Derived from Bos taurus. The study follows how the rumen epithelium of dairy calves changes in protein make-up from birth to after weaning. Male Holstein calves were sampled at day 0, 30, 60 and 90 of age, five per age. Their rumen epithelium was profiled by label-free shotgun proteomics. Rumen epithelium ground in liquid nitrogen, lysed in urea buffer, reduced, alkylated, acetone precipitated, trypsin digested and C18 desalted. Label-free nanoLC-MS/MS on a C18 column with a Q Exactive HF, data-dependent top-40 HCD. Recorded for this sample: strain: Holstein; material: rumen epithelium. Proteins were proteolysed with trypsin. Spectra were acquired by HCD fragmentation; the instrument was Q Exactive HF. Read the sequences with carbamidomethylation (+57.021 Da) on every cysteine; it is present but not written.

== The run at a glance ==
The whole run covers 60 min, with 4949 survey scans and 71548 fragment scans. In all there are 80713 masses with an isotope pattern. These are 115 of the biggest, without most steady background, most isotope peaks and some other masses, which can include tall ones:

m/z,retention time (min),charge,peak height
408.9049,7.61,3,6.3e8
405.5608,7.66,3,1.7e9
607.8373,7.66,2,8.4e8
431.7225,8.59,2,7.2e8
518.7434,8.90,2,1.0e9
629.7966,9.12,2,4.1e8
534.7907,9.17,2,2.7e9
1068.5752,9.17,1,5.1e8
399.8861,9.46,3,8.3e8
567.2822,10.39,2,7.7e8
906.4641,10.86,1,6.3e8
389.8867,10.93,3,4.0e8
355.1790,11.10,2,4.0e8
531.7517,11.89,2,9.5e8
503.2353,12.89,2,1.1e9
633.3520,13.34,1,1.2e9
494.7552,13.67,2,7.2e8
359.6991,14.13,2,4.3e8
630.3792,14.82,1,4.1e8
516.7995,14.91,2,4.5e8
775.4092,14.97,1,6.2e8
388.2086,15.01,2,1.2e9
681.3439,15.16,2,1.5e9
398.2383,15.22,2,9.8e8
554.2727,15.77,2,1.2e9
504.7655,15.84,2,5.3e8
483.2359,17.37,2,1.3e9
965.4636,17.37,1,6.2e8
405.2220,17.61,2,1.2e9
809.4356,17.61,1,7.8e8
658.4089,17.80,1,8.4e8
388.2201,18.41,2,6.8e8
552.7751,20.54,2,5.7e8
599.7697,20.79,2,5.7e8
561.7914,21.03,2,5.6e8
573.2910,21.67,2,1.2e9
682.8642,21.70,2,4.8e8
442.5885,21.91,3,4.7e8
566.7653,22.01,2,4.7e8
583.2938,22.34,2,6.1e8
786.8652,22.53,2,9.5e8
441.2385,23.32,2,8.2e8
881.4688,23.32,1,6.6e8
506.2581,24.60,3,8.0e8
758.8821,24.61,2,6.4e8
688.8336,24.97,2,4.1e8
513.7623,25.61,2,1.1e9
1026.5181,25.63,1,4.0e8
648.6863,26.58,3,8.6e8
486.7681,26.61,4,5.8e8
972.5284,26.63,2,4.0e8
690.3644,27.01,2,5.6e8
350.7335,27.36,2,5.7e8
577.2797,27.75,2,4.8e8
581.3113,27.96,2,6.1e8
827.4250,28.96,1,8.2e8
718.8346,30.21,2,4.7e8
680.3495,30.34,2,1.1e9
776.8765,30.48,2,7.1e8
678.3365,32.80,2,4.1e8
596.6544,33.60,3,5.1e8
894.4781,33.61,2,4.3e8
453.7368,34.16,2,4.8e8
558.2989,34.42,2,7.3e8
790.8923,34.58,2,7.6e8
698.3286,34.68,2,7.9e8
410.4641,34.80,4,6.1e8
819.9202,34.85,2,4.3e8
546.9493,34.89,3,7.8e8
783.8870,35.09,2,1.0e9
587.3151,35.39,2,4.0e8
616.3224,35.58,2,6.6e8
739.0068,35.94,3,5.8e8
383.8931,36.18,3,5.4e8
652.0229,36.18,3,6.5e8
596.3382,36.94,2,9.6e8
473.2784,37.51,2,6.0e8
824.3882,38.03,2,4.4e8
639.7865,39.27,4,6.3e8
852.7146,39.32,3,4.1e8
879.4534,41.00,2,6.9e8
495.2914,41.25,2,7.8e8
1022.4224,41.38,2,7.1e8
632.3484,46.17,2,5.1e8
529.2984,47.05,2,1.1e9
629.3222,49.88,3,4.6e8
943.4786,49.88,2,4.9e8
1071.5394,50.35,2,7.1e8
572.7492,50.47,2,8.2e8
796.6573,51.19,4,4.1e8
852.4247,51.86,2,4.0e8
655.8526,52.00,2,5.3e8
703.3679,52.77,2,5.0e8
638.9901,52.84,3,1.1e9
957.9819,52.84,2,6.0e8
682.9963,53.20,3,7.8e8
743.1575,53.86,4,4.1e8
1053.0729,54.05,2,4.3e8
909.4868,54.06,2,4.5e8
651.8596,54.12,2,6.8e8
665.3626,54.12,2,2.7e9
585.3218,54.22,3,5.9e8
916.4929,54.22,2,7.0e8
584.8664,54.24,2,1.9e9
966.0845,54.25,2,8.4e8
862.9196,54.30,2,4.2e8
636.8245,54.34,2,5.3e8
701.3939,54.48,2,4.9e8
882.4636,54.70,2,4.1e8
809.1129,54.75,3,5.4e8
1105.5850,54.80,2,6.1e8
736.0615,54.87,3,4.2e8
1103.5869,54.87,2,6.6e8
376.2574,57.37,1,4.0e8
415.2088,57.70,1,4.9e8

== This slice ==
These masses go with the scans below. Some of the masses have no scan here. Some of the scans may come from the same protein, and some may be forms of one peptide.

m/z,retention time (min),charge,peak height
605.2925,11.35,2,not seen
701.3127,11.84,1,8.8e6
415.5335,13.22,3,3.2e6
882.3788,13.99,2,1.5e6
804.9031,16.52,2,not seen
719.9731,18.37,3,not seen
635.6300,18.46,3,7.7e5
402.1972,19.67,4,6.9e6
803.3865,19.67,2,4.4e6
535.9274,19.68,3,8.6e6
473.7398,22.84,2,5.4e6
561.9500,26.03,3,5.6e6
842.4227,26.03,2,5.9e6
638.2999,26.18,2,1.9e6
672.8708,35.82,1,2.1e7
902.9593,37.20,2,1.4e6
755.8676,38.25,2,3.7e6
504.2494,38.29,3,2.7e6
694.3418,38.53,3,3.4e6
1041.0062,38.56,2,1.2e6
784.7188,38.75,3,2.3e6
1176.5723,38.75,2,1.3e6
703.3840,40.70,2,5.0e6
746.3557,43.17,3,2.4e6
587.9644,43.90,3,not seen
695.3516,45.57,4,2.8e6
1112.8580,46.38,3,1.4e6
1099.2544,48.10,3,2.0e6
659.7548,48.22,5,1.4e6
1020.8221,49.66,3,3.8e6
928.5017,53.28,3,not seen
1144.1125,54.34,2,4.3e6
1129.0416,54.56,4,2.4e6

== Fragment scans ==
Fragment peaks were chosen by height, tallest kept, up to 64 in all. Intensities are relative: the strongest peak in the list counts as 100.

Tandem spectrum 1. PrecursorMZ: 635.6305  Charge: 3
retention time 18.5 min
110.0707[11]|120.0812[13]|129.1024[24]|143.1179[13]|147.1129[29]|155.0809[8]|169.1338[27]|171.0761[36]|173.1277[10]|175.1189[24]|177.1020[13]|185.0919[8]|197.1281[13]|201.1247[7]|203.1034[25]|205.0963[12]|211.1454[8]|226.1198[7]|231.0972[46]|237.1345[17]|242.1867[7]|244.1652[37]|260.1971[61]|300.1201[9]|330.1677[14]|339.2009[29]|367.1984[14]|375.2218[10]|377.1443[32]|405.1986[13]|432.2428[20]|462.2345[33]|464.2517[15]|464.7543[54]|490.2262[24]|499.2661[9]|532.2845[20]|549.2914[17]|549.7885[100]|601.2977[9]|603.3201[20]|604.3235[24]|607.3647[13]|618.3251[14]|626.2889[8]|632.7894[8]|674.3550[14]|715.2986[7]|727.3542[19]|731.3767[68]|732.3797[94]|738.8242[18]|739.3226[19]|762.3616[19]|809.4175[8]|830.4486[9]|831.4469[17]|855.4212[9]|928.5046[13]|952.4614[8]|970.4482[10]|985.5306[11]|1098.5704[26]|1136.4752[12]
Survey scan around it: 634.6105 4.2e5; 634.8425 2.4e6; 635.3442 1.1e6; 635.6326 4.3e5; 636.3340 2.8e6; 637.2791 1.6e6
Proposed peptide: TEVVPDKDGSDPYEEPK, 0.99
Source protein: Ethanolamine-phosphate cytidylyltransferase (PCYT2, Q5EA75)
Fragment annotation:
m/z 147.1129: y1 +K
m/z 244.1652: y2 +P
m/z 762.3616: y6
m/z 1136.4752: y10
m/z 632.7894: y11^2 +K
m/z 738.8242: y13^2 +PD
m/z 231.0972: b2 +TE
m/z 330.1677: b3 +V
m/z 129.1024: y1-H2O
m/z 203.1034: a2
m/z 739.3226: y13^2 M+1

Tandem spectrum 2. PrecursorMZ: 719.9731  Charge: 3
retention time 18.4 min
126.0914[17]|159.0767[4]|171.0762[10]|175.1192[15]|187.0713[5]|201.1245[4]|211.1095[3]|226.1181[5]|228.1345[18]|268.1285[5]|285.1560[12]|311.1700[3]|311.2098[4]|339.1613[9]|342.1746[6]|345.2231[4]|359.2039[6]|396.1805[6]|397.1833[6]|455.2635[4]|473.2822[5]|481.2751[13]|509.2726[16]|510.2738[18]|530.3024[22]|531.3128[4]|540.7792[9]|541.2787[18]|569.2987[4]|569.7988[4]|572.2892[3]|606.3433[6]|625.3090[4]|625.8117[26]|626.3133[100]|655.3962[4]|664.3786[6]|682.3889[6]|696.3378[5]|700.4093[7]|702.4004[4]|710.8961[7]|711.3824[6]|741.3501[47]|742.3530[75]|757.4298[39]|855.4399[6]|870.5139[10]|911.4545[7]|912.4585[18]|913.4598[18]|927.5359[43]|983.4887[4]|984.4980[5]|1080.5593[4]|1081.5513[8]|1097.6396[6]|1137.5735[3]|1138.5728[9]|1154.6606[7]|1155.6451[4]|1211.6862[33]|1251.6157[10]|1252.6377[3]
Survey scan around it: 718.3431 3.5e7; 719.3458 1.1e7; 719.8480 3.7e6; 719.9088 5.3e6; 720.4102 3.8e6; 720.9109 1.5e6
Proposed peptide: none found

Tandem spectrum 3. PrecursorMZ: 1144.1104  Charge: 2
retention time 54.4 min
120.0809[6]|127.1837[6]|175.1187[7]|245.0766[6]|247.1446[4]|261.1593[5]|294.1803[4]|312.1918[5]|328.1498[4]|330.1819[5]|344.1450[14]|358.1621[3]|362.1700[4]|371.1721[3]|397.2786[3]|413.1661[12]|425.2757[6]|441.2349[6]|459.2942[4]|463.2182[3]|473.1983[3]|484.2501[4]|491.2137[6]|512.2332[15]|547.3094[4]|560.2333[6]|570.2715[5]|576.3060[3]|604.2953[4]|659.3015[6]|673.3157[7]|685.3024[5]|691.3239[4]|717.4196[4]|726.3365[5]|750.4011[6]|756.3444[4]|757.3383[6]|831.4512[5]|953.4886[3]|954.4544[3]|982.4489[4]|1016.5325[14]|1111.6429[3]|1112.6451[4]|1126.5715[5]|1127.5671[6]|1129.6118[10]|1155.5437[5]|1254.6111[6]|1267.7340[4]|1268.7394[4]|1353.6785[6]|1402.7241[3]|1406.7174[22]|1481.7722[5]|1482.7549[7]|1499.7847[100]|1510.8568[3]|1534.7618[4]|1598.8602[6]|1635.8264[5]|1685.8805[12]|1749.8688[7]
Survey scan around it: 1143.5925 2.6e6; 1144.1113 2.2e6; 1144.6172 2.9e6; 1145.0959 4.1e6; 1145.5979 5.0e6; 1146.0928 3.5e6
Proposed peptide: IPTLLNTQPLLELDYTATDR, 0.90
Source protein: Fatty acid synthase (FASN, Q71SP7)
Fragment annotation:
m/z 175.1187: y1 +R
m/z 726.3365: y6
m/z 954.4544: y8 +LD
m/z 1406.7174: y12
m/z 1534.7618: y13 +Q
m/z 1635.8264: y14 +T
m/z 1749.8688: y15 +N
m/z 312.1918: b3 +IPT
m/z 425.2757: b4 +L
m/z 294.1803: b3-H2O
m/z 397.2786: a4

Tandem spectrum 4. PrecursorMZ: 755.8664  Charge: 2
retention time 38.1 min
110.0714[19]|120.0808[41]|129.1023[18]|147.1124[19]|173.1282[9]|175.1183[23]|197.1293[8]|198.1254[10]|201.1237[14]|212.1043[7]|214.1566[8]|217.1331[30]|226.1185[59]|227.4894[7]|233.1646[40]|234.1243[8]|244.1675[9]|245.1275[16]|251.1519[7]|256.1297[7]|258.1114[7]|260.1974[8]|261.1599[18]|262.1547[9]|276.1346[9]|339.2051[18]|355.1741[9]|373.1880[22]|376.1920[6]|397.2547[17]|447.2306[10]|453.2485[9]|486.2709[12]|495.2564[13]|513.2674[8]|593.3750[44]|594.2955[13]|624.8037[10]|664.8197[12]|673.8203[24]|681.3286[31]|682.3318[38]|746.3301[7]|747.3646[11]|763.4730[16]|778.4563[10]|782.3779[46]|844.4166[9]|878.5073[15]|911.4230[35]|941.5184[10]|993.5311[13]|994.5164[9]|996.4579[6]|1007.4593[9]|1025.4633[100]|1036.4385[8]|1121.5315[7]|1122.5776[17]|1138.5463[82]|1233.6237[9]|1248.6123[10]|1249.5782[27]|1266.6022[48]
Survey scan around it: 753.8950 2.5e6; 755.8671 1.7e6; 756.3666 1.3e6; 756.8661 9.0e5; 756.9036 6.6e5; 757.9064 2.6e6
Proposed peptide: FPQLNETSFANSR, 0.99
Source protein: Fatty acid synthase (FASN, Q71SP7)
Fragment annotation:
m/z 175.1183: y1 +R
m/z 376.1920: y3 +NS
m/z 447.2306: y4 +A
m/z 594.2955: y5 +F
m/z 681.3286: y6 +S
m/z 782.3779: y7 +T
m/z 911.4230: y8 +E
m/z 1025.4633: y9 +N
m/z 1138.5463: y10 +L
m/z 1266.6022: y11 +Q
m/z 682.3318: y12^2 +P
m/z 245.1275: b2 +FP
m/z 373.1880: b3 +Q
m/z 486.2709: b4 +L
m/z 1249.5782: b11
m/z 1007.4593: y9-H2O
m/z 1121.5315: y10-NH3
m/z 624.8037: y11-H2O^2
m/z 673.8203: y12-NH3^2
m/z 355.1741: b3-H2O
m/z 217.1331: a2
m/z 198.1254: internal-PQ-CO
m/z 226.1185: internal-PQ
m/z 120.0808: F immonium

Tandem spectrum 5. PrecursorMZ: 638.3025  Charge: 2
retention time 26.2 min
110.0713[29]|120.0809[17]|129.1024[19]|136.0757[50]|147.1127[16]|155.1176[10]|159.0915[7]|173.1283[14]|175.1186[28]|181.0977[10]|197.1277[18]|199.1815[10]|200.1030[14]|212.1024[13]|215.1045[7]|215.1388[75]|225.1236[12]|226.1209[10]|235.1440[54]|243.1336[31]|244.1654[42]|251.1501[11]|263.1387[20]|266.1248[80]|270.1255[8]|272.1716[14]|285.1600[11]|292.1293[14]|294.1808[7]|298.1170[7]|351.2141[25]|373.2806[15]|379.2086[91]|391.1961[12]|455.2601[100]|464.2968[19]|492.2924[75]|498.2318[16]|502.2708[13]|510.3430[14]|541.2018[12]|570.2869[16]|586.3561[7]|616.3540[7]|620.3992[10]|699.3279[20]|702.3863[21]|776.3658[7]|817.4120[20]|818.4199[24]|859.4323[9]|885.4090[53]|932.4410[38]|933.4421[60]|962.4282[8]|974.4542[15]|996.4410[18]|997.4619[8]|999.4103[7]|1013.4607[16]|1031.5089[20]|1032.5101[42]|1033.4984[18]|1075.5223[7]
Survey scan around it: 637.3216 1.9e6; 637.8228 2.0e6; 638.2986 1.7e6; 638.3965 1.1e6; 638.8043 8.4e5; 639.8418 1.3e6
Proposed peptide: VYQWEDPNPK, 0.99
Source protein: Fatty acid synthase (FASN, Q71SP7)
Fragment annotation:
m/z 147.1127: y1 +K
m/z 244.1654: y2 +P
m/z 455.2601: y4 +PN
m/z 570.2869: y5 +D
m/z 699.3279: y6 +E
m/z 885.4090: y7 +W
m/z 1013.4607: y8 +Q
m/z 263.1387: b2 +VY
m/z 391.1961: b3 +Q
m/z 129.1024: y1-H2O
m/z 996.4410: y8-NH3
m/z 498.2318: y8-H2O^2
m/z 235.1440: a2
m/z 136.0757: Y immonium
m/z 159.0915: W immonium
Probable co-eluting peptide: ELVDDSINNVR, charge 2, m/z 637.32; its peaks: y1 175.1186, b2 243.1336, y4 502.2708, y6 702.3863, y7 817.4120, y8 932.4410, y9 1031.5089

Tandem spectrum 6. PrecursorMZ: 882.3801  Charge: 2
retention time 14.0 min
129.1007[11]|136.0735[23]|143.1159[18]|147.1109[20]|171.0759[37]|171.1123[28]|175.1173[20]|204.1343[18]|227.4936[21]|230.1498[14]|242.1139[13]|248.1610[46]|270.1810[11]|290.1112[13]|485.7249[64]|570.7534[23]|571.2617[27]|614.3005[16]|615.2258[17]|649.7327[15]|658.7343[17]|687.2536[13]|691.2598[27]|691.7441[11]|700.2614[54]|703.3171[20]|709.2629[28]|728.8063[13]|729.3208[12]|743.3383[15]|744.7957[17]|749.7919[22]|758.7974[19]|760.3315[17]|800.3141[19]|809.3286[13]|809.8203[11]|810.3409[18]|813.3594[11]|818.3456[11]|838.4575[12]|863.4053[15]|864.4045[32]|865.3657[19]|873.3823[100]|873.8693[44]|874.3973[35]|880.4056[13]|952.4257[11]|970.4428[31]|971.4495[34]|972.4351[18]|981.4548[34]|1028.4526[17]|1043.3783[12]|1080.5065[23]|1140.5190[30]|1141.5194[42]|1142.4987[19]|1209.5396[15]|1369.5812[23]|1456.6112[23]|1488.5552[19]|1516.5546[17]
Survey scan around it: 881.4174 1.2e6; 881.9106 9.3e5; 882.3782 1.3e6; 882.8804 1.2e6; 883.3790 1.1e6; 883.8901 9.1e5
Proposed peptide: unassigned

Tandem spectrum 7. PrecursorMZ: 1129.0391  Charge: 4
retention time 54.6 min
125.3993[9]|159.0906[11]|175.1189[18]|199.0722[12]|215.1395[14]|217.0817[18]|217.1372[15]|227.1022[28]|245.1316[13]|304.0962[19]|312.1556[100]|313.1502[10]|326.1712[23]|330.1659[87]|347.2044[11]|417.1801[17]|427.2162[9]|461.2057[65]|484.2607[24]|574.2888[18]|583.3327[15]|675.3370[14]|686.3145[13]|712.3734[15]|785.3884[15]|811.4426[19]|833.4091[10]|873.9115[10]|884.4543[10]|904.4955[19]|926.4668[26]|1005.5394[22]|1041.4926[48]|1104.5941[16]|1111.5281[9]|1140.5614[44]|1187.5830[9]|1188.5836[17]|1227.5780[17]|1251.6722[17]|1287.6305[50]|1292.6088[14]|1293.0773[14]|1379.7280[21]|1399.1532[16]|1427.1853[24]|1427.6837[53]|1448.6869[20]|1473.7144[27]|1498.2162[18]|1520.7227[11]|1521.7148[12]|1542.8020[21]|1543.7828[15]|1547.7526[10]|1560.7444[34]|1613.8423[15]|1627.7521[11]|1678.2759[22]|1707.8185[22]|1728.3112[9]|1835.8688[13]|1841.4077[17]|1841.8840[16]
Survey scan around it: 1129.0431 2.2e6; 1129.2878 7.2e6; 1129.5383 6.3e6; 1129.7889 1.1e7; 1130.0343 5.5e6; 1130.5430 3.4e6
Proposed peptide: DTLMITGTPEVTCVVVNVGHDNPEVQFSWFVDDVEVHTAR, 0.99
Source protein: Ig-like domain-containing protein (A0AAA9T0J6)
Fragment annotation:
m/z 175.1189: y1 +R
m/z 347.2044: y3 +TA
m/z 484.2607: y4 +H
m/z 583.3327: y5 +V
m/z 712.3734: y6 +E
m/z 811.4426: y7 +V
m/z 926.4668: y8 +D
m/z 1041.4926: y9 +D
m/z 1140.5614: y10 +V
m/z 1287.6305: y11 +F
m/z 1473.7144: y12 +W
m/z 1560.7444: y13 +S
m/z 1707.8185: y14 +F
m/z 1835.8688: y15 +Q
m/z 1292.6088: y22^2
m/z 1399.1532: y24^2 +NV
m/z 1448.6869: y25^2 +V
m/z 1498.2162: y26^2 +V
m/z 1547.7526: y27^2 +V
m/z 1627.7521: y28^2 +C
m/z 1678.2759: y29^2 +T
m/z 1227.5780: y32^3 +PEV
m/z 217.0817: b2 +DT
m/z 330.1659: b3 +L
m/z 461.2057: b4 +M
m/z 574.2888: b5 +I
m/z 675.3370: b6 +T
m/z 833.4091: b8 +GT
m/z 1520.7227: b28^2
m/z 199.0722: b2-H2O
m/z 312.1556: b3-H2O
m/z 1111.5281: b21-NH3^2
m/z 1728.3112: b31-NH3^2
m/z 215.1395: internal-TL
m/z 217.1372: internal-LM-CO
m/z 227.1022: internal-PE
m/z 245.1316: internal-LM
m/z 326.1712: internal-PEV
m/z 427.2162: internal-TPEV
m/z 686.3145: internal-PEVTCV
m/z 159.0906: W immonium

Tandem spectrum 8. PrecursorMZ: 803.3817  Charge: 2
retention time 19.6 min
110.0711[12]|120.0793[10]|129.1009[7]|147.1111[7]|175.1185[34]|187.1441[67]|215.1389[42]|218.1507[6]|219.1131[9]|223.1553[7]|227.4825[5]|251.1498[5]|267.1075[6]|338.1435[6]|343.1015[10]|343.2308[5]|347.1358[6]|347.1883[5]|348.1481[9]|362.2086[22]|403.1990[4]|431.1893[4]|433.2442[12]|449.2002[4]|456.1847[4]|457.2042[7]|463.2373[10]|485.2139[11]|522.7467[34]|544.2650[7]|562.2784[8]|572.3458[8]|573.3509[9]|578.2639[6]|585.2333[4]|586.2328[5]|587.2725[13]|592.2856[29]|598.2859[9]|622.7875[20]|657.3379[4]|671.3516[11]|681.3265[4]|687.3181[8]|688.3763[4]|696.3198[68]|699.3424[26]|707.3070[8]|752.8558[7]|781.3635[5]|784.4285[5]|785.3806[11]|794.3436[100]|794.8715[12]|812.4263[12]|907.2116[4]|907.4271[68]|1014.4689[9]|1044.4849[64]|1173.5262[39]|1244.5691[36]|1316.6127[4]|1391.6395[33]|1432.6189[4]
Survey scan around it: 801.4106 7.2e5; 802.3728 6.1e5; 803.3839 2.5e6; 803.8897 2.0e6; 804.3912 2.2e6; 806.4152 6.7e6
Proposed peptide: TIFAEHISDECKR, 0.90
Source protein: Large ribosomal subunit protein uL3 (RPL3, P39872)
Fragment annotation:
m/z 175.1185: y1 +R
m/z 463.2373: y3 +CK
m/z 592.2856: y4 +E
m/z 707.3070: y5 +D
m/z 794.3436: y6 +S
m/z 907.4271: y7 +I
m/z 1044.4849: y8 +H
m/z 522.7467: y8^2
m/z 1173.5262: y9 +E
m/z 587.2725: y9^2
m/z 1244.5691: y10 +A
m/z 622.7875: y10^2
m/z 1391.6395: y11 +F
m/z 696.3198: y11^2
m/z 752.8558: y12^2 +I
m/z 215.1389: b2 +TI
m/z 362.2086: b3 +F
m/z 433.2442: b4 +A
m/z 562.2784: b5 +E
m/z 699.3424: b6 +H
m/z 812.4263: b7 +I
m/z 578.2639: y9-H2O^2
m/z 687.3181: y11-H2O^2
m/z 681.3265: b6-H2O
m/z 187.1441: a2
m/z 671.3516: a6
m/z 784.4285: a7
m/z 794.8715: parent-NH3^2
m/z 219.1131: internal-FA
m/z 223.1553: internal-HI-CO
m/z 251.1498: internal-HI
m/z 267.1075: internal-EH
m/z 338.1435: internal-AEH
m/z 485.2139: internal-FAEH
m/z 110.0711: H immonium
m/z 120.0793: F immonium

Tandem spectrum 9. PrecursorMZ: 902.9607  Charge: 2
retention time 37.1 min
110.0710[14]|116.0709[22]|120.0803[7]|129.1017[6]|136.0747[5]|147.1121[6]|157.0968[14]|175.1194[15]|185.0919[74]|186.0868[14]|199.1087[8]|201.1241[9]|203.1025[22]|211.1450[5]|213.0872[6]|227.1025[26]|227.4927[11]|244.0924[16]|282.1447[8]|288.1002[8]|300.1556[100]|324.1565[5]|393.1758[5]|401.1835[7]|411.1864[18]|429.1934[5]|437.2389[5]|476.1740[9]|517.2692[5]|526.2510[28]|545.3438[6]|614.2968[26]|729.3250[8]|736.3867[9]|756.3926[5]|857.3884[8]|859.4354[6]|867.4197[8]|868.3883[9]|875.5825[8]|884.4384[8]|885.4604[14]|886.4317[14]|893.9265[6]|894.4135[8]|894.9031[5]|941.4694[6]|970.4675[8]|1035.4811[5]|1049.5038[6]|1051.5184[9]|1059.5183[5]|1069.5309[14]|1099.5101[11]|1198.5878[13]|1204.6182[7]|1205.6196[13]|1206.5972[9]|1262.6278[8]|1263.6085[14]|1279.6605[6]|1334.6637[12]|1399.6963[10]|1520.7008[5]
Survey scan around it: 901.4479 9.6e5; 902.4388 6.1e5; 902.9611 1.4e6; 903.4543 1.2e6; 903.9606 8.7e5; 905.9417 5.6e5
Proposed peptide: LLTQDQGQGGAPLPEPSP, 0.99
Source protein: Platelet-activating factor acetylhydrolase IB subunit alpha1 (PAFAH1B3, Q29460)
Fragment annotation:
m/z 116.0709: y1 +P
m/z 203.1025: y2 +S
m/z 300.1556: y3 +P
m/z 429.1934: y4 +E
m/z 526.2510: y5 +P
m/z 736.3867: y7 +PL
m/z 756.3926: b7
m/z 884.4384: b8 +Q
m/z 941.4694: b9 +G
m/z 1069.5309: b11 +GA
m/z 1279.6605: b13 +PL
m/z 185.0919: y2-H2O
m/z 282.1447: y3-H2O
m/z 411.1864: y4-H2O
m/z 867.4197: b8-NH3
m/z 1051.5184: b11-H2O
m/z 1262.6278: b13-NH3
m/z 186.0868: internal-QG
m/z 199.1087: internal-PE-CO
m/z 211.1450: internal-PL
m/z 227.1025: internal-PE
m/z 244.0924: internal-QD
m/z 324.1565: internal-PEP
m/z 437.2389: internal-PLPE

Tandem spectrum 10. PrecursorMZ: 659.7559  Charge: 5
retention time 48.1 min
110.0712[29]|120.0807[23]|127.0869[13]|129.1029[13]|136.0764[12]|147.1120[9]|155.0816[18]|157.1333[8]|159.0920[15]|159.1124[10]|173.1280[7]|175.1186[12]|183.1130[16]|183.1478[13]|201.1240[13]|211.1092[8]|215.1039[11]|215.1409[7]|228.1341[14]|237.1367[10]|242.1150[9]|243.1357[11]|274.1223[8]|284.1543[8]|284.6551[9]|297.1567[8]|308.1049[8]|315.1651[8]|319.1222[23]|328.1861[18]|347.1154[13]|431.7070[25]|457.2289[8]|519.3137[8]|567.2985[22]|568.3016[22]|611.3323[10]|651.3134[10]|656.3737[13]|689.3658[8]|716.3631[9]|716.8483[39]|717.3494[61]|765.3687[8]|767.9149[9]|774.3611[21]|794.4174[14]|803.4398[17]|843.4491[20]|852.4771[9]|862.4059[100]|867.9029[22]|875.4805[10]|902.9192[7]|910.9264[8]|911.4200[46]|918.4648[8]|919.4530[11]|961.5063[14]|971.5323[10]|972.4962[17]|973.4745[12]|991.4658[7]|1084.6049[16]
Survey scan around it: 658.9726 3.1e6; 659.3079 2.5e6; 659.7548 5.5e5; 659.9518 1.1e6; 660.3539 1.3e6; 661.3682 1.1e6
Proposed peptide: LNSVQSSERPLFLVHPIEGSTTVFHSLATK, 0.90
Source protein: Fatty acid synthase (FASN, Q71SP7)
Fragment annotation:
m/z 147.1120: y1 +K
m/z 519.3137: y5
m/z 656.3737: y6 +H
m/z 803.4398: y7 +F
m/z 689.3658: y13^2
m/z 794.4174: y15^2 +PI
m/z 228.1341: b2 +LN
m/z 315.1651: b3 +S
m/z 716.3631: b7
m/z 129.1029: y1-H2O
m/z 211.1092: b2-NH3
m/z 297.1567: b3-H2O
m/z 110.0712: H immonium
m/z 120.0807: F immonium

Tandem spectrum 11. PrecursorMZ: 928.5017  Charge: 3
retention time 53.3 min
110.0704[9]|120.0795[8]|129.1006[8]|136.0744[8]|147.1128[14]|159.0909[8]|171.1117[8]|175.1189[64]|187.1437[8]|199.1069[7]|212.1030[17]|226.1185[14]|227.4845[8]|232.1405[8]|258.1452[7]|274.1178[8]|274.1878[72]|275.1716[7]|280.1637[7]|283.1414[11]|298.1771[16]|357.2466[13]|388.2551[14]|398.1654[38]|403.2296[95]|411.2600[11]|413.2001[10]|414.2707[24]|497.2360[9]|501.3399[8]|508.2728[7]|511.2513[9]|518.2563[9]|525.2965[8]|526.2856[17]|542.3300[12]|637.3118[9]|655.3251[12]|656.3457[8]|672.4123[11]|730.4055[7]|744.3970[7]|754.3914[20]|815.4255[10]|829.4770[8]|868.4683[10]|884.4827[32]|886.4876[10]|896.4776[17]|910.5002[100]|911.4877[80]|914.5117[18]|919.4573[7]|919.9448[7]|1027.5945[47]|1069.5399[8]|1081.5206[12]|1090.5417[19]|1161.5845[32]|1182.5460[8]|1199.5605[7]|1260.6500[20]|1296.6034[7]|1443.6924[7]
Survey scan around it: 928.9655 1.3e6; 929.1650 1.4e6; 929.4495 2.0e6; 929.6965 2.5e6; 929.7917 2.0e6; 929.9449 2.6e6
Proposed peptide: AVQGPPPPAVLPNADVVACTQEALLQK, 0.99
Source protein: Family with sequence similarity 89 member B (ZNRD2, A0A3Q1MUH5)
Fragment annotation:
m/z 147.1128: y1 +K
m/z 275.1716: y2 +Q
m/z 388.2551: y3 +L
m/z 501.3399: y4 +L
m/z 829.4770: y7 +QEA
m/z 1090.5417: y9 +CT
m/z 1161.5845: y10 +A
m/z 1260.6500: y11 +V
m/z 171.1117: b2 +AV
m/z 744.3970: b8
m/z 815.4255: b9 +A
m/z 914.5117: b10 +V
m/z 1027.5945: b11 +L
m/z 129.1006: y1-H2O
m/z 258.1452: y2-NH3

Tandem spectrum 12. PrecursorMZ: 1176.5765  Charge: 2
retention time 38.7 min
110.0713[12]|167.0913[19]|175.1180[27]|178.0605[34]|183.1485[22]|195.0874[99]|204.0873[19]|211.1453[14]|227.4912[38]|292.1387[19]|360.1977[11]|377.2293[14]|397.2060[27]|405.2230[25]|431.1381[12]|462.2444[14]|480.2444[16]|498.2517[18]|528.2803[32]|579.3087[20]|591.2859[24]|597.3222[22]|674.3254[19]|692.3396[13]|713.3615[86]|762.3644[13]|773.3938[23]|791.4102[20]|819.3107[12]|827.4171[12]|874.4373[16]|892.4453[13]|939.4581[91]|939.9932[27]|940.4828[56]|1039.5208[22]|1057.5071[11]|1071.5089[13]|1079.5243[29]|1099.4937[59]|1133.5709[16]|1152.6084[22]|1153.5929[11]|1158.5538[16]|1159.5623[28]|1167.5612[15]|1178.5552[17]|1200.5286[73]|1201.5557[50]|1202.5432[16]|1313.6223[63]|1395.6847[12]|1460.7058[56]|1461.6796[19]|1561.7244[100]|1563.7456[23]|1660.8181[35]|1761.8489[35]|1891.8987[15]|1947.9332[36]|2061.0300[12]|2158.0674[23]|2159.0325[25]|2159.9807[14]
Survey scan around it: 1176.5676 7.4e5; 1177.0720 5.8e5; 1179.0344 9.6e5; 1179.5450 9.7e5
Proposed peptide: GHPLGETVTFLTCPEPQQGQR, 0.99
Source protein: Fatty acid synthase (FASN, Q71SP7)
Fragment annotation:
m/z 175.1180: y1 +R
m/z 360.1977: y3 +GQ
m/z 713.3615: y6 +PQQ
m/z 939.4581: y8 +PE
m/z 1099.4937: y9 +C
m/z 1200.5286: y10 +T
m/z 1313.6223: y11 +L
m/z 1460.7058: y12 +F
m/z 1561.7244: y13 +T
m/z 1660.8181: y14 +V
m/z 1761.8489: y15 +T
m/z 1947.9332: y17 +GE
m/z 2061.0300: y18 +L
m/z 2158.0674: y19 +P
m/z 1079.5243: y19^2
m/z 195.0874: b2 +GH
m/z 292.1387: b3 +P
m/z 405.2230: b4 +L
m/z 462.2444: b5 +G
m/z 591.2859: b6 +E
m/z 692.3396: b7 +T
m/z 791.4102: b8 +V
m/z 892.4453: b9 +T
m/z 1039.5208: b10 +F
m/z 1152.6084: b11 +L
m/z 674.3254: b7-H2O
m/z 773.3938: b8-H2O
m/z 874.4373: b9-H2O
m/z 1395.6847: b13-H2O
m/z 2159.9807: b20-H2O
m/z 167.0913: a2
m/z 377.2293: a4
m/z 1167.5612: parent-H2O^2
m/z 183.1485: internal-PL-CO
m/z 211.1453: internal-PL
m/z 397.2060: internal-PLGE
m/z 498.2517: internal-PLGET
m/z 597.3222: internal-PLGETV
m/z 110.0713: H immonium

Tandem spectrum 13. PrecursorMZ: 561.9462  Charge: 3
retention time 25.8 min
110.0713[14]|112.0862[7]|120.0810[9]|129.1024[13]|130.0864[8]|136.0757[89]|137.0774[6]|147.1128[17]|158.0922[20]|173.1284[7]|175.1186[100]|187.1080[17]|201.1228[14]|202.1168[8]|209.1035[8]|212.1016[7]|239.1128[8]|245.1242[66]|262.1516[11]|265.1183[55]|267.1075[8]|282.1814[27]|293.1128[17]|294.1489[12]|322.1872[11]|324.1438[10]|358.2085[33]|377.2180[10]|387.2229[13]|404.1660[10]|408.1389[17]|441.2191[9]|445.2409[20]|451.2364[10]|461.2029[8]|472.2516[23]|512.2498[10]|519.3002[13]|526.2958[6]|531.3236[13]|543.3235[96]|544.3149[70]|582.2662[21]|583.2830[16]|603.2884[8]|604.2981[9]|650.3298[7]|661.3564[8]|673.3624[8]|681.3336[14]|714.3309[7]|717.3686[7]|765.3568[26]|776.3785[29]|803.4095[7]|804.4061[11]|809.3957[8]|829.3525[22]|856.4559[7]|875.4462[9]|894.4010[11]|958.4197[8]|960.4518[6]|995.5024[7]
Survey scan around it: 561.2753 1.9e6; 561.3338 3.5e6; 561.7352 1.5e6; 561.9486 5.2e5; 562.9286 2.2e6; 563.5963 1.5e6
Proposed peptide: AHLMEVQVN[Deamidated]GGTVAEK, 0.90
Source protein: Large ribosomal subunit protein uL3 (RPL3, P39872)
Fragment annotation:
m/z 147.1128: y1 +K
m/z 661.3564: y7
m/z 776.3785: y8 +N[Deamidated]
m/z 875.4462: y9 +V
m/z 209.1035: b2 +AH
m/z 322.1872: b3 +L
m/z 582.2662: b5 +ME
m/z 681.3336: b6 +V
m/z 809.3957: b7 +Q
m/z 512.2498: b9^2 +VN[Deamidated]
m/z 129.1024: y1-H2O
m/z 130.0864: y1-NH3
m/z 110.0713: H immonium

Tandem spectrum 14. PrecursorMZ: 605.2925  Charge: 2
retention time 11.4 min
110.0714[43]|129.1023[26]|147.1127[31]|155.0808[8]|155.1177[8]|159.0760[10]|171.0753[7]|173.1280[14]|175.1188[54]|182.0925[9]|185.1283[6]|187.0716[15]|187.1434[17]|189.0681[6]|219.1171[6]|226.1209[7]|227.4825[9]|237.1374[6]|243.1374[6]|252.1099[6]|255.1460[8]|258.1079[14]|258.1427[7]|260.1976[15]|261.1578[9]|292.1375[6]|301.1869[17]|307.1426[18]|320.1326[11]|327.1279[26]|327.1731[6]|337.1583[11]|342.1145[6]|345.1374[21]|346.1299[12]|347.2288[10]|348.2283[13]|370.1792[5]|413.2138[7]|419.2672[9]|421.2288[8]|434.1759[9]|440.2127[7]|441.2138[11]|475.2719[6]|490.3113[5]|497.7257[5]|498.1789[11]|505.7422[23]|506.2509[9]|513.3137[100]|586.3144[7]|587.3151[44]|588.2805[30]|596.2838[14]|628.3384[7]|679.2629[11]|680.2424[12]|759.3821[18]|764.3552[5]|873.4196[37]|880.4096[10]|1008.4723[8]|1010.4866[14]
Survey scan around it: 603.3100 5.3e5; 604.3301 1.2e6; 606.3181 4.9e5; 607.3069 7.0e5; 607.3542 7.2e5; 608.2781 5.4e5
Proposed peptide: QAHNMDPQLR, 0.99
Source protein: Fatty acid synthase (FASN, Q71SP7)
Fragment annotation:
m/z 175.1188: y1 +R
m/z 513.3137: y4 +PQL
m/z 628.3384: y5 +D
m/z 759.3821: y6 +M
m/z 873.4196: y7 +N
m/z 1010.4866: y8 +H
m/z 505.7422: y8^2
m/z 337.1583: b3 +QAH
m/z 182.0925: b2-H2O
m/z 320.1326: b3-NH3
m/z 434.1759: b4-NH3
m/z 679.2629: b6-H2O
m/z 680.2424: b6-NH3
m/z 596.2838: parent-H2O^2
m/z 498.1789: internal-HNMD
m/z 110.0714: H immonium

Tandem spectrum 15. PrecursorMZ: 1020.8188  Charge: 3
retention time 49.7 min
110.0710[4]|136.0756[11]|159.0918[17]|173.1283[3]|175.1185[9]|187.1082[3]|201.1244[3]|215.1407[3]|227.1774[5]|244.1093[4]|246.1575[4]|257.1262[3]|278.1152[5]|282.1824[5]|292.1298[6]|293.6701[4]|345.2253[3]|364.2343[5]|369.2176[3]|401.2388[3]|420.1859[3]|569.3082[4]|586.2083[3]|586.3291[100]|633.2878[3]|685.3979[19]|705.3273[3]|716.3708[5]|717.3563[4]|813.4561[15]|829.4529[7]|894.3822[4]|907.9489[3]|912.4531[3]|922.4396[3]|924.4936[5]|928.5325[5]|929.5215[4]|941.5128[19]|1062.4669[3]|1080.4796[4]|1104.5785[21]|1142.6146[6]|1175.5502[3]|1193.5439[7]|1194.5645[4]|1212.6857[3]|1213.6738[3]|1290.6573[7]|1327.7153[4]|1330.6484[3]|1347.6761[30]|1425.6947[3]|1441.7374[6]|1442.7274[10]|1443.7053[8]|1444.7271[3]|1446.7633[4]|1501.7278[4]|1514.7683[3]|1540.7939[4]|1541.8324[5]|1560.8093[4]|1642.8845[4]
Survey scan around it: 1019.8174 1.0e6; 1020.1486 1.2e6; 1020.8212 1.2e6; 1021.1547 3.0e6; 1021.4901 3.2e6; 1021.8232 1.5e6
Proposed peptide: VSITCSGSSSNIGSYNVGWYQQVPGSGLR, 0.99
Source protein: a variant or close relative of Immunoglobulin light chain, lambda gene cluster (IGL@, Q1RMN8)
Fragment annotation:
m/z 175.1185: y1 +R
m/z 345.2253: y3 +GL
m/z 586.3291: y6 +PGS
m/z 293.6701: y6^2
m/z 685.3979: y7 +V
m/z 813.4561: y8 +Q
m/z 941.5128: y9 +Q
m/z 1104.5785: y10 +Y
m/z 1290.6573: y11 +W
m/z 1347.6761: y12 +G
m/z 1446.7633: y13 +V
m/z 1560.8093: y14 +N
m/z 187.1082: b2 +VS
m/z 401.2388: b4 +IT
m/z 705.3273: b7 +CSG
m/z 1193.5439: b12
m/z 569.3082: y6-NH3
m/z 924.4936: y9-NH3
m/z 1330.6484: y12-NH3
m/z 282.1824: b3-H2O
m/z 173.1283: internal-SI-CO
m/z 201.1244: internal-SI
m/z 215.1407: internal-IT
m/z 244.1093: internal-GW
m/z 257.1262: internal-QQ
m/z 278.1152: internal-YN
m/z 292.1298: internal-YQ
m/z 420.1859: internal-YQQ
m/z 136.0756: Y immonium
m/z 159.0918: W immonium

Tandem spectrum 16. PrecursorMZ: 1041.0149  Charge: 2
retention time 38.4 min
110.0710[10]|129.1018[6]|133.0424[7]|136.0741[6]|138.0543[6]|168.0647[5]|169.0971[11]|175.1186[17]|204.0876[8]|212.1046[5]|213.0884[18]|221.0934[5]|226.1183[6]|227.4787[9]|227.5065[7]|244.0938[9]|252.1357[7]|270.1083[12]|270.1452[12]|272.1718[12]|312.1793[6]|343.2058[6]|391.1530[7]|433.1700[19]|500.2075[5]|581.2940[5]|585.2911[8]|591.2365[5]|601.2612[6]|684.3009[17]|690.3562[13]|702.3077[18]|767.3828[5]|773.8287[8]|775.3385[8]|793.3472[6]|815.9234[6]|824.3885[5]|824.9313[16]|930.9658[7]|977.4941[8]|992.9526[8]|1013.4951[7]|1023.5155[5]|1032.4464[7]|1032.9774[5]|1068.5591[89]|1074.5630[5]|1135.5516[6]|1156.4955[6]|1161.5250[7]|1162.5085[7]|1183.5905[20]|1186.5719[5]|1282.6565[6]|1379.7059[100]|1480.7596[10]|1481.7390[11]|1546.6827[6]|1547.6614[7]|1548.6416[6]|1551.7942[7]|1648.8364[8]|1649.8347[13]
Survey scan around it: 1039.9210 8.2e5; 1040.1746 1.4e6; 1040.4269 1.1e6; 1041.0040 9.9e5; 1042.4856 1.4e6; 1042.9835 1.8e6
Proposed peptide: YGPDPATPVDPTTAIHLCR, 0.99
Source protein: a variant or close relative of Fatty acid synthase (FASN, Q71SP7)
Fragment annotation:
m/z 175.1186: y1 +R
m/z 585.2911: y4 +HLC
m/z 1068.5591: y9
m/z 1183.5905: y10 +D
m/z 1282.6565: y11 +V
m/z 1379.7059: y12 +P
m/z 690.3562: y12^2
m/z 1480.7596: y13 +T
m/z 1551.7942: y14 +A
m/z 1648.8364: y15 +P
m/z 824.9313: y15^2
m/z 930.9658: y17^2 +PD
m/z 221.0934: b2 +YG
m/z 433.1700: b4 +PD
m/z 601.2612: b6 +PA
m/z 702.3077: b7 +T
m/z 815.9234: y15-H2O^2
m/z 684.3009: b7-H2O
m/z 169.0971: internal-PA
m/z 213.0884: internal-PD
m/z 252.1357: internal-PAT-H2O
m/z 270.1083: internal-GPD
m/z 270.1452: internal-PAT
m/z 581.2940: internal-PATPVD
m/z 110.0710: H immonium
m/z 133.0424: C(cam) immonium
m/z 136.0741: Y immonium
m/z 1649.8347: y15 M+1

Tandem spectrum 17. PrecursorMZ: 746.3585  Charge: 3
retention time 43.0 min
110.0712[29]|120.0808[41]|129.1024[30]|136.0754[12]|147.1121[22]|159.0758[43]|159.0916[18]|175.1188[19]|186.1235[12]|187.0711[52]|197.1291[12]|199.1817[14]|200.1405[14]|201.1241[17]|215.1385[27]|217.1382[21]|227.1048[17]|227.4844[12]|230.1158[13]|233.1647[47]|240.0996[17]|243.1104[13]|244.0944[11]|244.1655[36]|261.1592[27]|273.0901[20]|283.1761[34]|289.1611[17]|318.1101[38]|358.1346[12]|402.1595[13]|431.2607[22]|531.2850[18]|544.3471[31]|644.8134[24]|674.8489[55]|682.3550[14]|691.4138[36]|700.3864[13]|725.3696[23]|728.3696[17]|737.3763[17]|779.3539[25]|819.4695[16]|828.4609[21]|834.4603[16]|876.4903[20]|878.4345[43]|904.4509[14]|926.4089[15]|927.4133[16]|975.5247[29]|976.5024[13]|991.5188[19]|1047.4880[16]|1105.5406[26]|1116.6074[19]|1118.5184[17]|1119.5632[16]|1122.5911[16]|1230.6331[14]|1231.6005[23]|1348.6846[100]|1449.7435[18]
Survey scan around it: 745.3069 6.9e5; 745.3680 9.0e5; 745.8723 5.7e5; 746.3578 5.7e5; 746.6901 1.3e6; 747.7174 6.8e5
Proposed peptide: DAMLDNQTPEFFQDVNKPK, 0.99
Source protein: Fatty acid synthase (FASN, Q71SP7)
Fragment annotation:
m/z 147.1121: y1 +K
m/z 244.1655: y2 +P
m/z 828.4609: y7
m/z 975.5247: y8 +F
m/z 1122.5911: y9 +F
m/z 1348.6846: y11 +PE
m/z 674.8489: y11^2
m/z 1449.7435: y12 +T
m/z 725.3696: y12^2
m/z 187.0711: b2 +DA
m/z 318.1101: b3 +M
m/z 129.1024: y1-H2O
m/z 159.0758: a2
m/z 358.1346: internal-DNQ
m/z 120.0808: F immonium

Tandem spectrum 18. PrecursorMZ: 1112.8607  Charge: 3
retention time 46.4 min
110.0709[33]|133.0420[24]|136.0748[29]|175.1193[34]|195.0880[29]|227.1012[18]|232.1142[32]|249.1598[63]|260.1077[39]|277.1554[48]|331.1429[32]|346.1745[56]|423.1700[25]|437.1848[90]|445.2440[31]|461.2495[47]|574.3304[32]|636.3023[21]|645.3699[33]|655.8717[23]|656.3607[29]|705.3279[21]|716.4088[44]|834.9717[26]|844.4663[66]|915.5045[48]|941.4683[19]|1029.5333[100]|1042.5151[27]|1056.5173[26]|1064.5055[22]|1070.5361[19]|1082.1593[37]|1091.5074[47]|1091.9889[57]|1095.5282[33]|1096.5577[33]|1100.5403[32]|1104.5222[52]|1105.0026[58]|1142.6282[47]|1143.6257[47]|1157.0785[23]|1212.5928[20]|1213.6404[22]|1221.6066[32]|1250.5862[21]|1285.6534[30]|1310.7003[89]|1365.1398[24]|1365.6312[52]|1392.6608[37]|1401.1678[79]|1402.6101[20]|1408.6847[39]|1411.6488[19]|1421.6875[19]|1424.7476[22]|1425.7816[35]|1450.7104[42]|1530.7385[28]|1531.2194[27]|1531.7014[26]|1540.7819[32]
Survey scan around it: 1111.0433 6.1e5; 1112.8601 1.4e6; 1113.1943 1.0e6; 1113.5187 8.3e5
Proposed peptide: IYCVACQELDSDVDKDN[Deamidated]PALNAQAALSQAR, 0.90
Source protein: Family with sequence similarity 89 member B (ZNRD2, A0A3Q1MUH5)
Fragment annotation:
m/z 175.1193: y1 +R
m/z 461.2495: y4 +SQA
m/z 574.3304: y5 +L
m/z 645.3699: y6 +A
m/z 716.4088: y7 +A
m/z 844.4663: y8 +Q
m/z 915.5045: y9 +A
m/z 1029.5333: y10 +N
m/z 1142.6282: y11 +L
m/z 1310.7003: y13 +PA
m/z 655.8717: y13^2
m/z 1540.7819: y15 +DN[Deamidated]
m/z 1100.5403: y21^2
m/z 1157.0785: y22^2 +L
m/z 1221.6066: y23^2 +E
m/z 1365.6312: y25^2 +CQ
m/z 1401.1678: y26^2 +A
m/z 1450.7104: y27^2 +V
m/z 277.1554: b2 +IY
m/z 437.1848: b3 +C
m/z 1091.5074: y21-H2O^2
m/z 1212.5928: y23-H2O^2
m/z 1392.6608: y26-NH3^2
m/z 249.1598: a2
m/z 232.1142: internal-CV-CO
m/z 260.1077: internal-CV
m/z 331.1429: internal-CVA
m/z 423.1700: internal-YCV
m/z 133.0420: C(cam) immonium
m/z 136.0748: Y immonium
m/z 1143.6257: y11 M+1

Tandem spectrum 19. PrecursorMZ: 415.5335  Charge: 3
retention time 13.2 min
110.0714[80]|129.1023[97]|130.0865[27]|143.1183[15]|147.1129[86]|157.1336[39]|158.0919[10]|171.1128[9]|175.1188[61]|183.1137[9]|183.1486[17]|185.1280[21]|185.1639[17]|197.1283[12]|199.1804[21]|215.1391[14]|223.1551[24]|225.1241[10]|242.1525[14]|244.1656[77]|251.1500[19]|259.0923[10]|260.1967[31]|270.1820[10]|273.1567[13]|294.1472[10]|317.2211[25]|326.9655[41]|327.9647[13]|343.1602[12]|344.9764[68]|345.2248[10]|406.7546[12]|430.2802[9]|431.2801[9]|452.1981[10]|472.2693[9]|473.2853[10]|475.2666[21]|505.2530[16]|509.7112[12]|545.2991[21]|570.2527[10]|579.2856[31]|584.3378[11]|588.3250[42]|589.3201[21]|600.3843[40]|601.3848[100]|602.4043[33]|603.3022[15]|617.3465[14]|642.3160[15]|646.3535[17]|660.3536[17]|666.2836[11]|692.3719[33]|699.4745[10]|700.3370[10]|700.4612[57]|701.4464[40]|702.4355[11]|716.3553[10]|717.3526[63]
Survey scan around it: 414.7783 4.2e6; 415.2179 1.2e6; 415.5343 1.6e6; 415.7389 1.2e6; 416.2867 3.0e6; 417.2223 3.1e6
Proposed peptide: LLDTCHQAMR, 0.90
Source protein: 1-acyl-sn-glycerol-3-phosphate acyltransferase (AGPAT2, A0AAA9SAV7)
Fragment annotation:
m/z 175.1188: y1 +R
m/z 505.2530: y4 +QAM
m/z 642.3160: y5 +H
m/z 452.1981: y7^2 +TC
m/z 509.7112: y8^2 +D
m/z 158.0919: y1-NH3
m/z 199.1804: a2
m/z 110.0714: H immonium

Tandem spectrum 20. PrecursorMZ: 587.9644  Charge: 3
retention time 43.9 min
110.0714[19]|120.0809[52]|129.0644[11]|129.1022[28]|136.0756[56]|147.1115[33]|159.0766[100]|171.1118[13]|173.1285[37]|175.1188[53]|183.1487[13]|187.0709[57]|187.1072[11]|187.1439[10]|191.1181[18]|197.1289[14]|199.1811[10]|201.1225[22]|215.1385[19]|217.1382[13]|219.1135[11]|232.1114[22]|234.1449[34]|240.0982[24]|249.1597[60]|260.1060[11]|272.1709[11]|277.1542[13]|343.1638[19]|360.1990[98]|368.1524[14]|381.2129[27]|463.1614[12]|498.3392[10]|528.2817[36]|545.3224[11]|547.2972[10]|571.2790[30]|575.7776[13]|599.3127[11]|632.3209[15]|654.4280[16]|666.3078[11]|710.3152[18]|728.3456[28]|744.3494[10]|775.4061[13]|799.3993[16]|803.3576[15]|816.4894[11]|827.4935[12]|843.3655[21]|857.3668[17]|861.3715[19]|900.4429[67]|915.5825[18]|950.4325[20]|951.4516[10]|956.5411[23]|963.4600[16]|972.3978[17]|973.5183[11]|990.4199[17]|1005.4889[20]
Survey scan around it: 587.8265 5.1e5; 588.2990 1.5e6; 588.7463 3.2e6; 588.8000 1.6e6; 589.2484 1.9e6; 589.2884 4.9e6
Proposed peptide: EQQILTVFHENFEK, 0.90
Source protein: Endoribonuclease LACTB2 (LACTB2, Q1LZ83)
Fragment annotation:
m/z 147.1115: y1 +K
m/z 666.3078: y5
m/z 803.3576: y6 +H
m/z 950.4325: y7 +F
m/z 575.7776: y9^2 +TV
m/z 632.3209: y10^2 +L
m/z 129.1022: y1-H2O
m/z 240.0982: b2-H2O
m/z 368.1524: b3-H2O
m/z 110.0714: H immonium
m/z 120.0809: F immonium

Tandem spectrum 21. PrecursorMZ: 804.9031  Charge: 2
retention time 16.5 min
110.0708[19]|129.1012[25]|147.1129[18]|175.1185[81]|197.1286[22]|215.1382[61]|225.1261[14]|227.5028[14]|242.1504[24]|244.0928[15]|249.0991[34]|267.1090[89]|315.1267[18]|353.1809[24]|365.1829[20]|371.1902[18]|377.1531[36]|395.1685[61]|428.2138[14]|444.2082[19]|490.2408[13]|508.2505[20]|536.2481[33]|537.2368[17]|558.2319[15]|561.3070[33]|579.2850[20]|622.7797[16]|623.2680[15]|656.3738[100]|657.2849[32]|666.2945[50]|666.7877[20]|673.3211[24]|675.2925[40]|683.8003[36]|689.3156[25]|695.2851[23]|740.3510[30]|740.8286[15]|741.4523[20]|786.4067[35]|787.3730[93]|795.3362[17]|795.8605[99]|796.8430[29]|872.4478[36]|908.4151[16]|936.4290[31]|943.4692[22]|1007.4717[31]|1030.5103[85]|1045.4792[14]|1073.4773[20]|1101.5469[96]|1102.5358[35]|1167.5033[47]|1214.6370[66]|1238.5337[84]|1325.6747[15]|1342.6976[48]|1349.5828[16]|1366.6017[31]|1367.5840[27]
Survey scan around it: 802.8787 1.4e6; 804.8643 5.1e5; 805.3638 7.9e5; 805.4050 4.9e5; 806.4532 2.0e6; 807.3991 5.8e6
Proposed peptide: EHQLASASEPPLSSR, 0.99
Source protein: Family with sequence similarity 89 member B (ZNRD2, A0A3Q1MUH5)
Fragment annotation:
m/z 175.1185: y1 +R
m/z 656.3738: y6
m/z 872.4478: y8 +SE
m/z 943.4692: y9 +A
m/z 1030.5103: y10 +S
m/z 1101.5469: y11 +A
m/z 1214.6370: y12 +L
m/z 1342.6976: y13 +Q
m/z 267.1090: b2 +EH
m/z 395.1685: b3 +Q
m/z 508.2505: b4 +L
m/z 579.2850: b5 +A
m/z 428.2138: y8-NH3^2
m/z 1325.6747: y13-NH3
m/z 249.0991: b2-H2O
m/z 377.1531: b3-H2O
m/z 490.2408: b4-H2O
m/z 110.0708: H immonium

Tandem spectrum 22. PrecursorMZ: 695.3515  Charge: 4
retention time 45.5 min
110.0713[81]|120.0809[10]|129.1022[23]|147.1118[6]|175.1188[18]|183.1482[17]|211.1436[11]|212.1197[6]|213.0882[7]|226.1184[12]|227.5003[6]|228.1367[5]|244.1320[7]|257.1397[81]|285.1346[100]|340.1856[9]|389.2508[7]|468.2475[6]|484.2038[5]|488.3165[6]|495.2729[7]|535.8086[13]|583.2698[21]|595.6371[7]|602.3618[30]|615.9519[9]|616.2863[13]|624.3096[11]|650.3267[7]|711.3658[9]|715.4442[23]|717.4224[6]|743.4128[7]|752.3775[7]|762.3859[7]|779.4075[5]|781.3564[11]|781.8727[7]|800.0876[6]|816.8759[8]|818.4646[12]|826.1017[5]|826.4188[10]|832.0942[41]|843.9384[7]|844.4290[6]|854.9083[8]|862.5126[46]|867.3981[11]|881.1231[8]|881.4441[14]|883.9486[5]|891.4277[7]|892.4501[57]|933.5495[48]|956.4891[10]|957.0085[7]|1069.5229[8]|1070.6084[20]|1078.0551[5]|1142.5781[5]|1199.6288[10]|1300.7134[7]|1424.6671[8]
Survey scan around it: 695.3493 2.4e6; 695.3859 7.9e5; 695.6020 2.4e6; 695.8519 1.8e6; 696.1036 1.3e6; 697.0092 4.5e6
Proposed peptide: HFPLEQDKPEEQTEHAFINVLTR, 0.99
Source protein: Fatty acid synthase (FASN, Q71SP7)
Fragment annotation:
m/z 175.1188: y1 +R
m/z 389.2508: y3 +LT
m/z 488.3165: y4 +V
m/z 602.3618: y5 +N
m/z 715.4442: y6 +I
m/z 862.5126: y7 +F
m/z 933.5495: y8 +A
m/z 1070.6084: y9 +H
m/z 535.8086: y9^2
m/z 1300.7134: y11 +TE
m/z 779.4075: y13^2 +EQ
m/z 843.9384: y14^2 +E
m/z 892.4501: y15^2 +P
m/z 956.4891: y16^2 +K
m/z 1078.0551: y18^2 +QD
m/z 1142.5781: y19^2 +E
m/z 832.0942: y21^3 +PL
m/z 881.1231: y22^3 +F
m/z 285.1346: b2 +HF
m/z 495.2729: b4 +PL
m/z 624.3096: b5 +E
m/z 752.3775: b6 +Q
m/z 867.3981: b7 +D
m/z 854.9083: b14^2
m/z 615.9519: b15^3 +H
m/z 883.9486: y15-NH3^2
m/z 1069.5229: y18-NH3^2
m/z 781.3564: b13-H2O^2
m/z 781.8727: b13-NH3^2
m/z 257.1397: a2
m/z 183.1482: internal-PL-CO
m/z 211.1436: internal-PL
m/z 340.1856: internal-PLE
m/z 468.2475: internal-PLEQ
m/z 484.2038: internal-PEEQ
m/z 583.2698: internal-PLEQD
m/z 711.3658: internal-PLEQDK
m/z 110.0713: H immonium
m/z 120.0809: F immonium
m/z 616.2863: b15^3 M+1

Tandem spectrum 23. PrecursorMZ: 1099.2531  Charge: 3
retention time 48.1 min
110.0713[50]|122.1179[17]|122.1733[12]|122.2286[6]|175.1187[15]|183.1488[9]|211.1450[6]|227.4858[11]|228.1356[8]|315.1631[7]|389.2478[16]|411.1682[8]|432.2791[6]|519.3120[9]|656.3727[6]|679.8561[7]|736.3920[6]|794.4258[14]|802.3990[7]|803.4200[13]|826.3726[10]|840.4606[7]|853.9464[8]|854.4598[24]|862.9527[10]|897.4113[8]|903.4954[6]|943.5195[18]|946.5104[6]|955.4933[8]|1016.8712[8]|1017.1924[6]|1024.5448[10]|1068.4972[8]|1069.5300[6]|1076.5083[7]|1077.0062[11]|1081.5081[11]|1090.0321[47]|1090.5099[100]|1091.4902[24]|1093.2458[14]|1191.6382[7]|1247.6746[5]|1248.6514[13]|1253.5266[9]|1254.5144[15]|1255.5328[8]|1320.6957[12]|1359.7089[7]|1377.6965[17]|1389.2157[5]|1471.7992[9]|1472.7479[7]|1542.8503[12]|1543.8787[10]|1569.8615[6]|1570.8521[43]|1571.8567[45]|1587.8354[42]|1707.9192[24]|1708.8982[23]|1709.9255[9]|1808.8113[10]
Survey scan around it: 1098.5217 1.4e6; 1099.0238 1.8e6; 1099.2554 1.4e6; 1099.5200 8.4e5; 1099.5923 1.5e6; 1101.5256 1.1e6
Proposed peptide: LNSVQSSERPLFLVHPIEGSTTVFHSLATK as its M+1 isotope, 0.90
Source protein: Fatty acid synthase (FASN, Q71SP7)
Fragment annotation:
m/z 432.2791: y4
m/z 519.3120: y5 +S
m/z 656.3727: y6 +H
m/z 1191.6382: y11
m/z 1248.6514: y12 +G
m/z 1377.6965: y13 +E
m/z 1587.8354: y15 +PI
m/z 794.4258: y15^2
m/z 862.9527: y16^2 +H
m/z 228.1356: b2 +LN
m/z 315.1631: b3 +S
m/z 679.8561: b12^2
m/z 1471.7992: b13 +L
m/z 736.3920: b13^2
m/z 1570.8521: b14 +V
m/z 1707.9192: b15 +H
m/z 854.4598: b15^2
m/z 1359.7089: y13-H2O
m/z 853.9464: y16-H2O^2
m/z 1081.5081: b10-NH3
m/z 1093.2458: parent-NH3^3
m/z 110.0713: H immonium
m/z 1571.8567: b14 M+1

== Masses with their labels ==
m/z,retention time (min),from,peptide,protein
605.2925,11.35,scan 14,QAHNMDPQLR,FASN
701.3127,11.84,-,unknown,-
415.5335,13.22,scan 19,LLDTCHQAMR,AGPAT2
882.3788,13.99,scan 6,unknown,-
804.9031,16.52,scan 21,EHQLASASEPPLSSR,ZNRD2
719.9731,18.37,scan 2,unknown,-
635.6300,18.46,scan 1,TEVVPDKDGSDPYEEPK,PCYT2
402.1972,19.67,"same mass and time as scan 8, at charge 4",TIFAEHISDECKR,RPL3
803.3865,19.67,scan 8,TIFAEHISDECKR,RPL3
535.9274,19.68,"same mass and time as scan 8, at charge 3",TIFAEHISDECKR,RPL3
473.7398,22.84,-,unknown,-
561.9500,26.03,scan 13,AHLMEVQVN[Deamidated]GGTVAEK,RPL3
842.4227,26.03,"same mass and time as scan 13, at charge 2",AHLMEVQVN[Deamidated]GGTVAEK,RPL3
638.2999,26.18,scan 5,VYQWEDPNPK,FASN
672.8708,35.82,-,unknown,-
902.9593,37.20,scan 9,LLTQDQGQGGAPLPEPSP,PAFAH1B3
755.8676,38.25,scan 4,FPQLNETSFANSR,FASN
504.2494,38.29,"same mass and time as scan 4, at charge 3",FPQLNETSFANSR,FASN
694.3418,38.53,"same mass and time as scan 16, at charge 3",YGPDPATPVDPTTAIHLCR,a variant or close relative of FASN
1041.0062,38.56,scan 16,YGPDPATPVDPTTAIHLCR,a variant or close relative of FASN
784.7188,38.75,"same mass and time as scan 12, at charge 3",GHPLGETVTFLTCPEPQQGQR,FASN
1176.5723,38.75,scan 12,GHPLGETVTFLTCPEPQQGQR,FASN
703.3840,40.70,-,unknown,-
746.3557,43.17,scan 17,DAMLDNQTPEFFQDVNKPK,FASN
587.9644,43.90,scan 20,EQQILTVFHENFEK,LACTB2
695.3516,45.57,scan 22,HFPLEQDKPEEQTEHAFINVLTR,FASN
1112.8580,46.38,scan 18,IYCVACQELDSDVDKDN[Deamidated]PALNAQAALSQAR,ZNRD2
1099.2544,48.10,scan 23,LNSVQSSERPLFLVHPIEGSTTVFHSLATK as its M+1 isotope,FASN
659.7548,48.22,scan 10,LNSVQSSERPLFLVHPIEGSTTVFHSLATK,FASN
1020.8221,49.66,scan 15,VSITCSGSSSNIGSYNVGWYQQVPGSGLR,a variant or close relative of IGL@
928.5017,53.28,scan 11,AVQGPPPPAVLPNADVVACTQEALLQK,ZNRD2
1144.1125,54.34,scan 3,IPTLLNTQPLLELDYTATDR,FASN
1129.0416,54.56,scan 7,DTLMITGTPEVTCVVVNVGHDNPEVQFSWFVDDVEVHTAR,Ig-like domain-containing protein (A0AAA9T0J6)

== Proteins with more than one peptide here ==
- Scans 3, 4, 5, 10, 12, 14, 16, 17, 22 and 23: 9 peptides of Fatty acid synthase (FASN, Q71SP7) or of its close relatives.
- Scans 8 and 13: 2 peptides of Large ribosomal subunit protein uL3 (RPL3, P39872). These scans cover residues 104-116 and 178-193 of its 403 residues.
- Scans 11, 18 and 21: 3 peptides of Family with sequence similarity 89 member B (ZNRD2, A0A3Q1MUH5). These scans cover residues 100-144 and 166-192 of its 231 residues.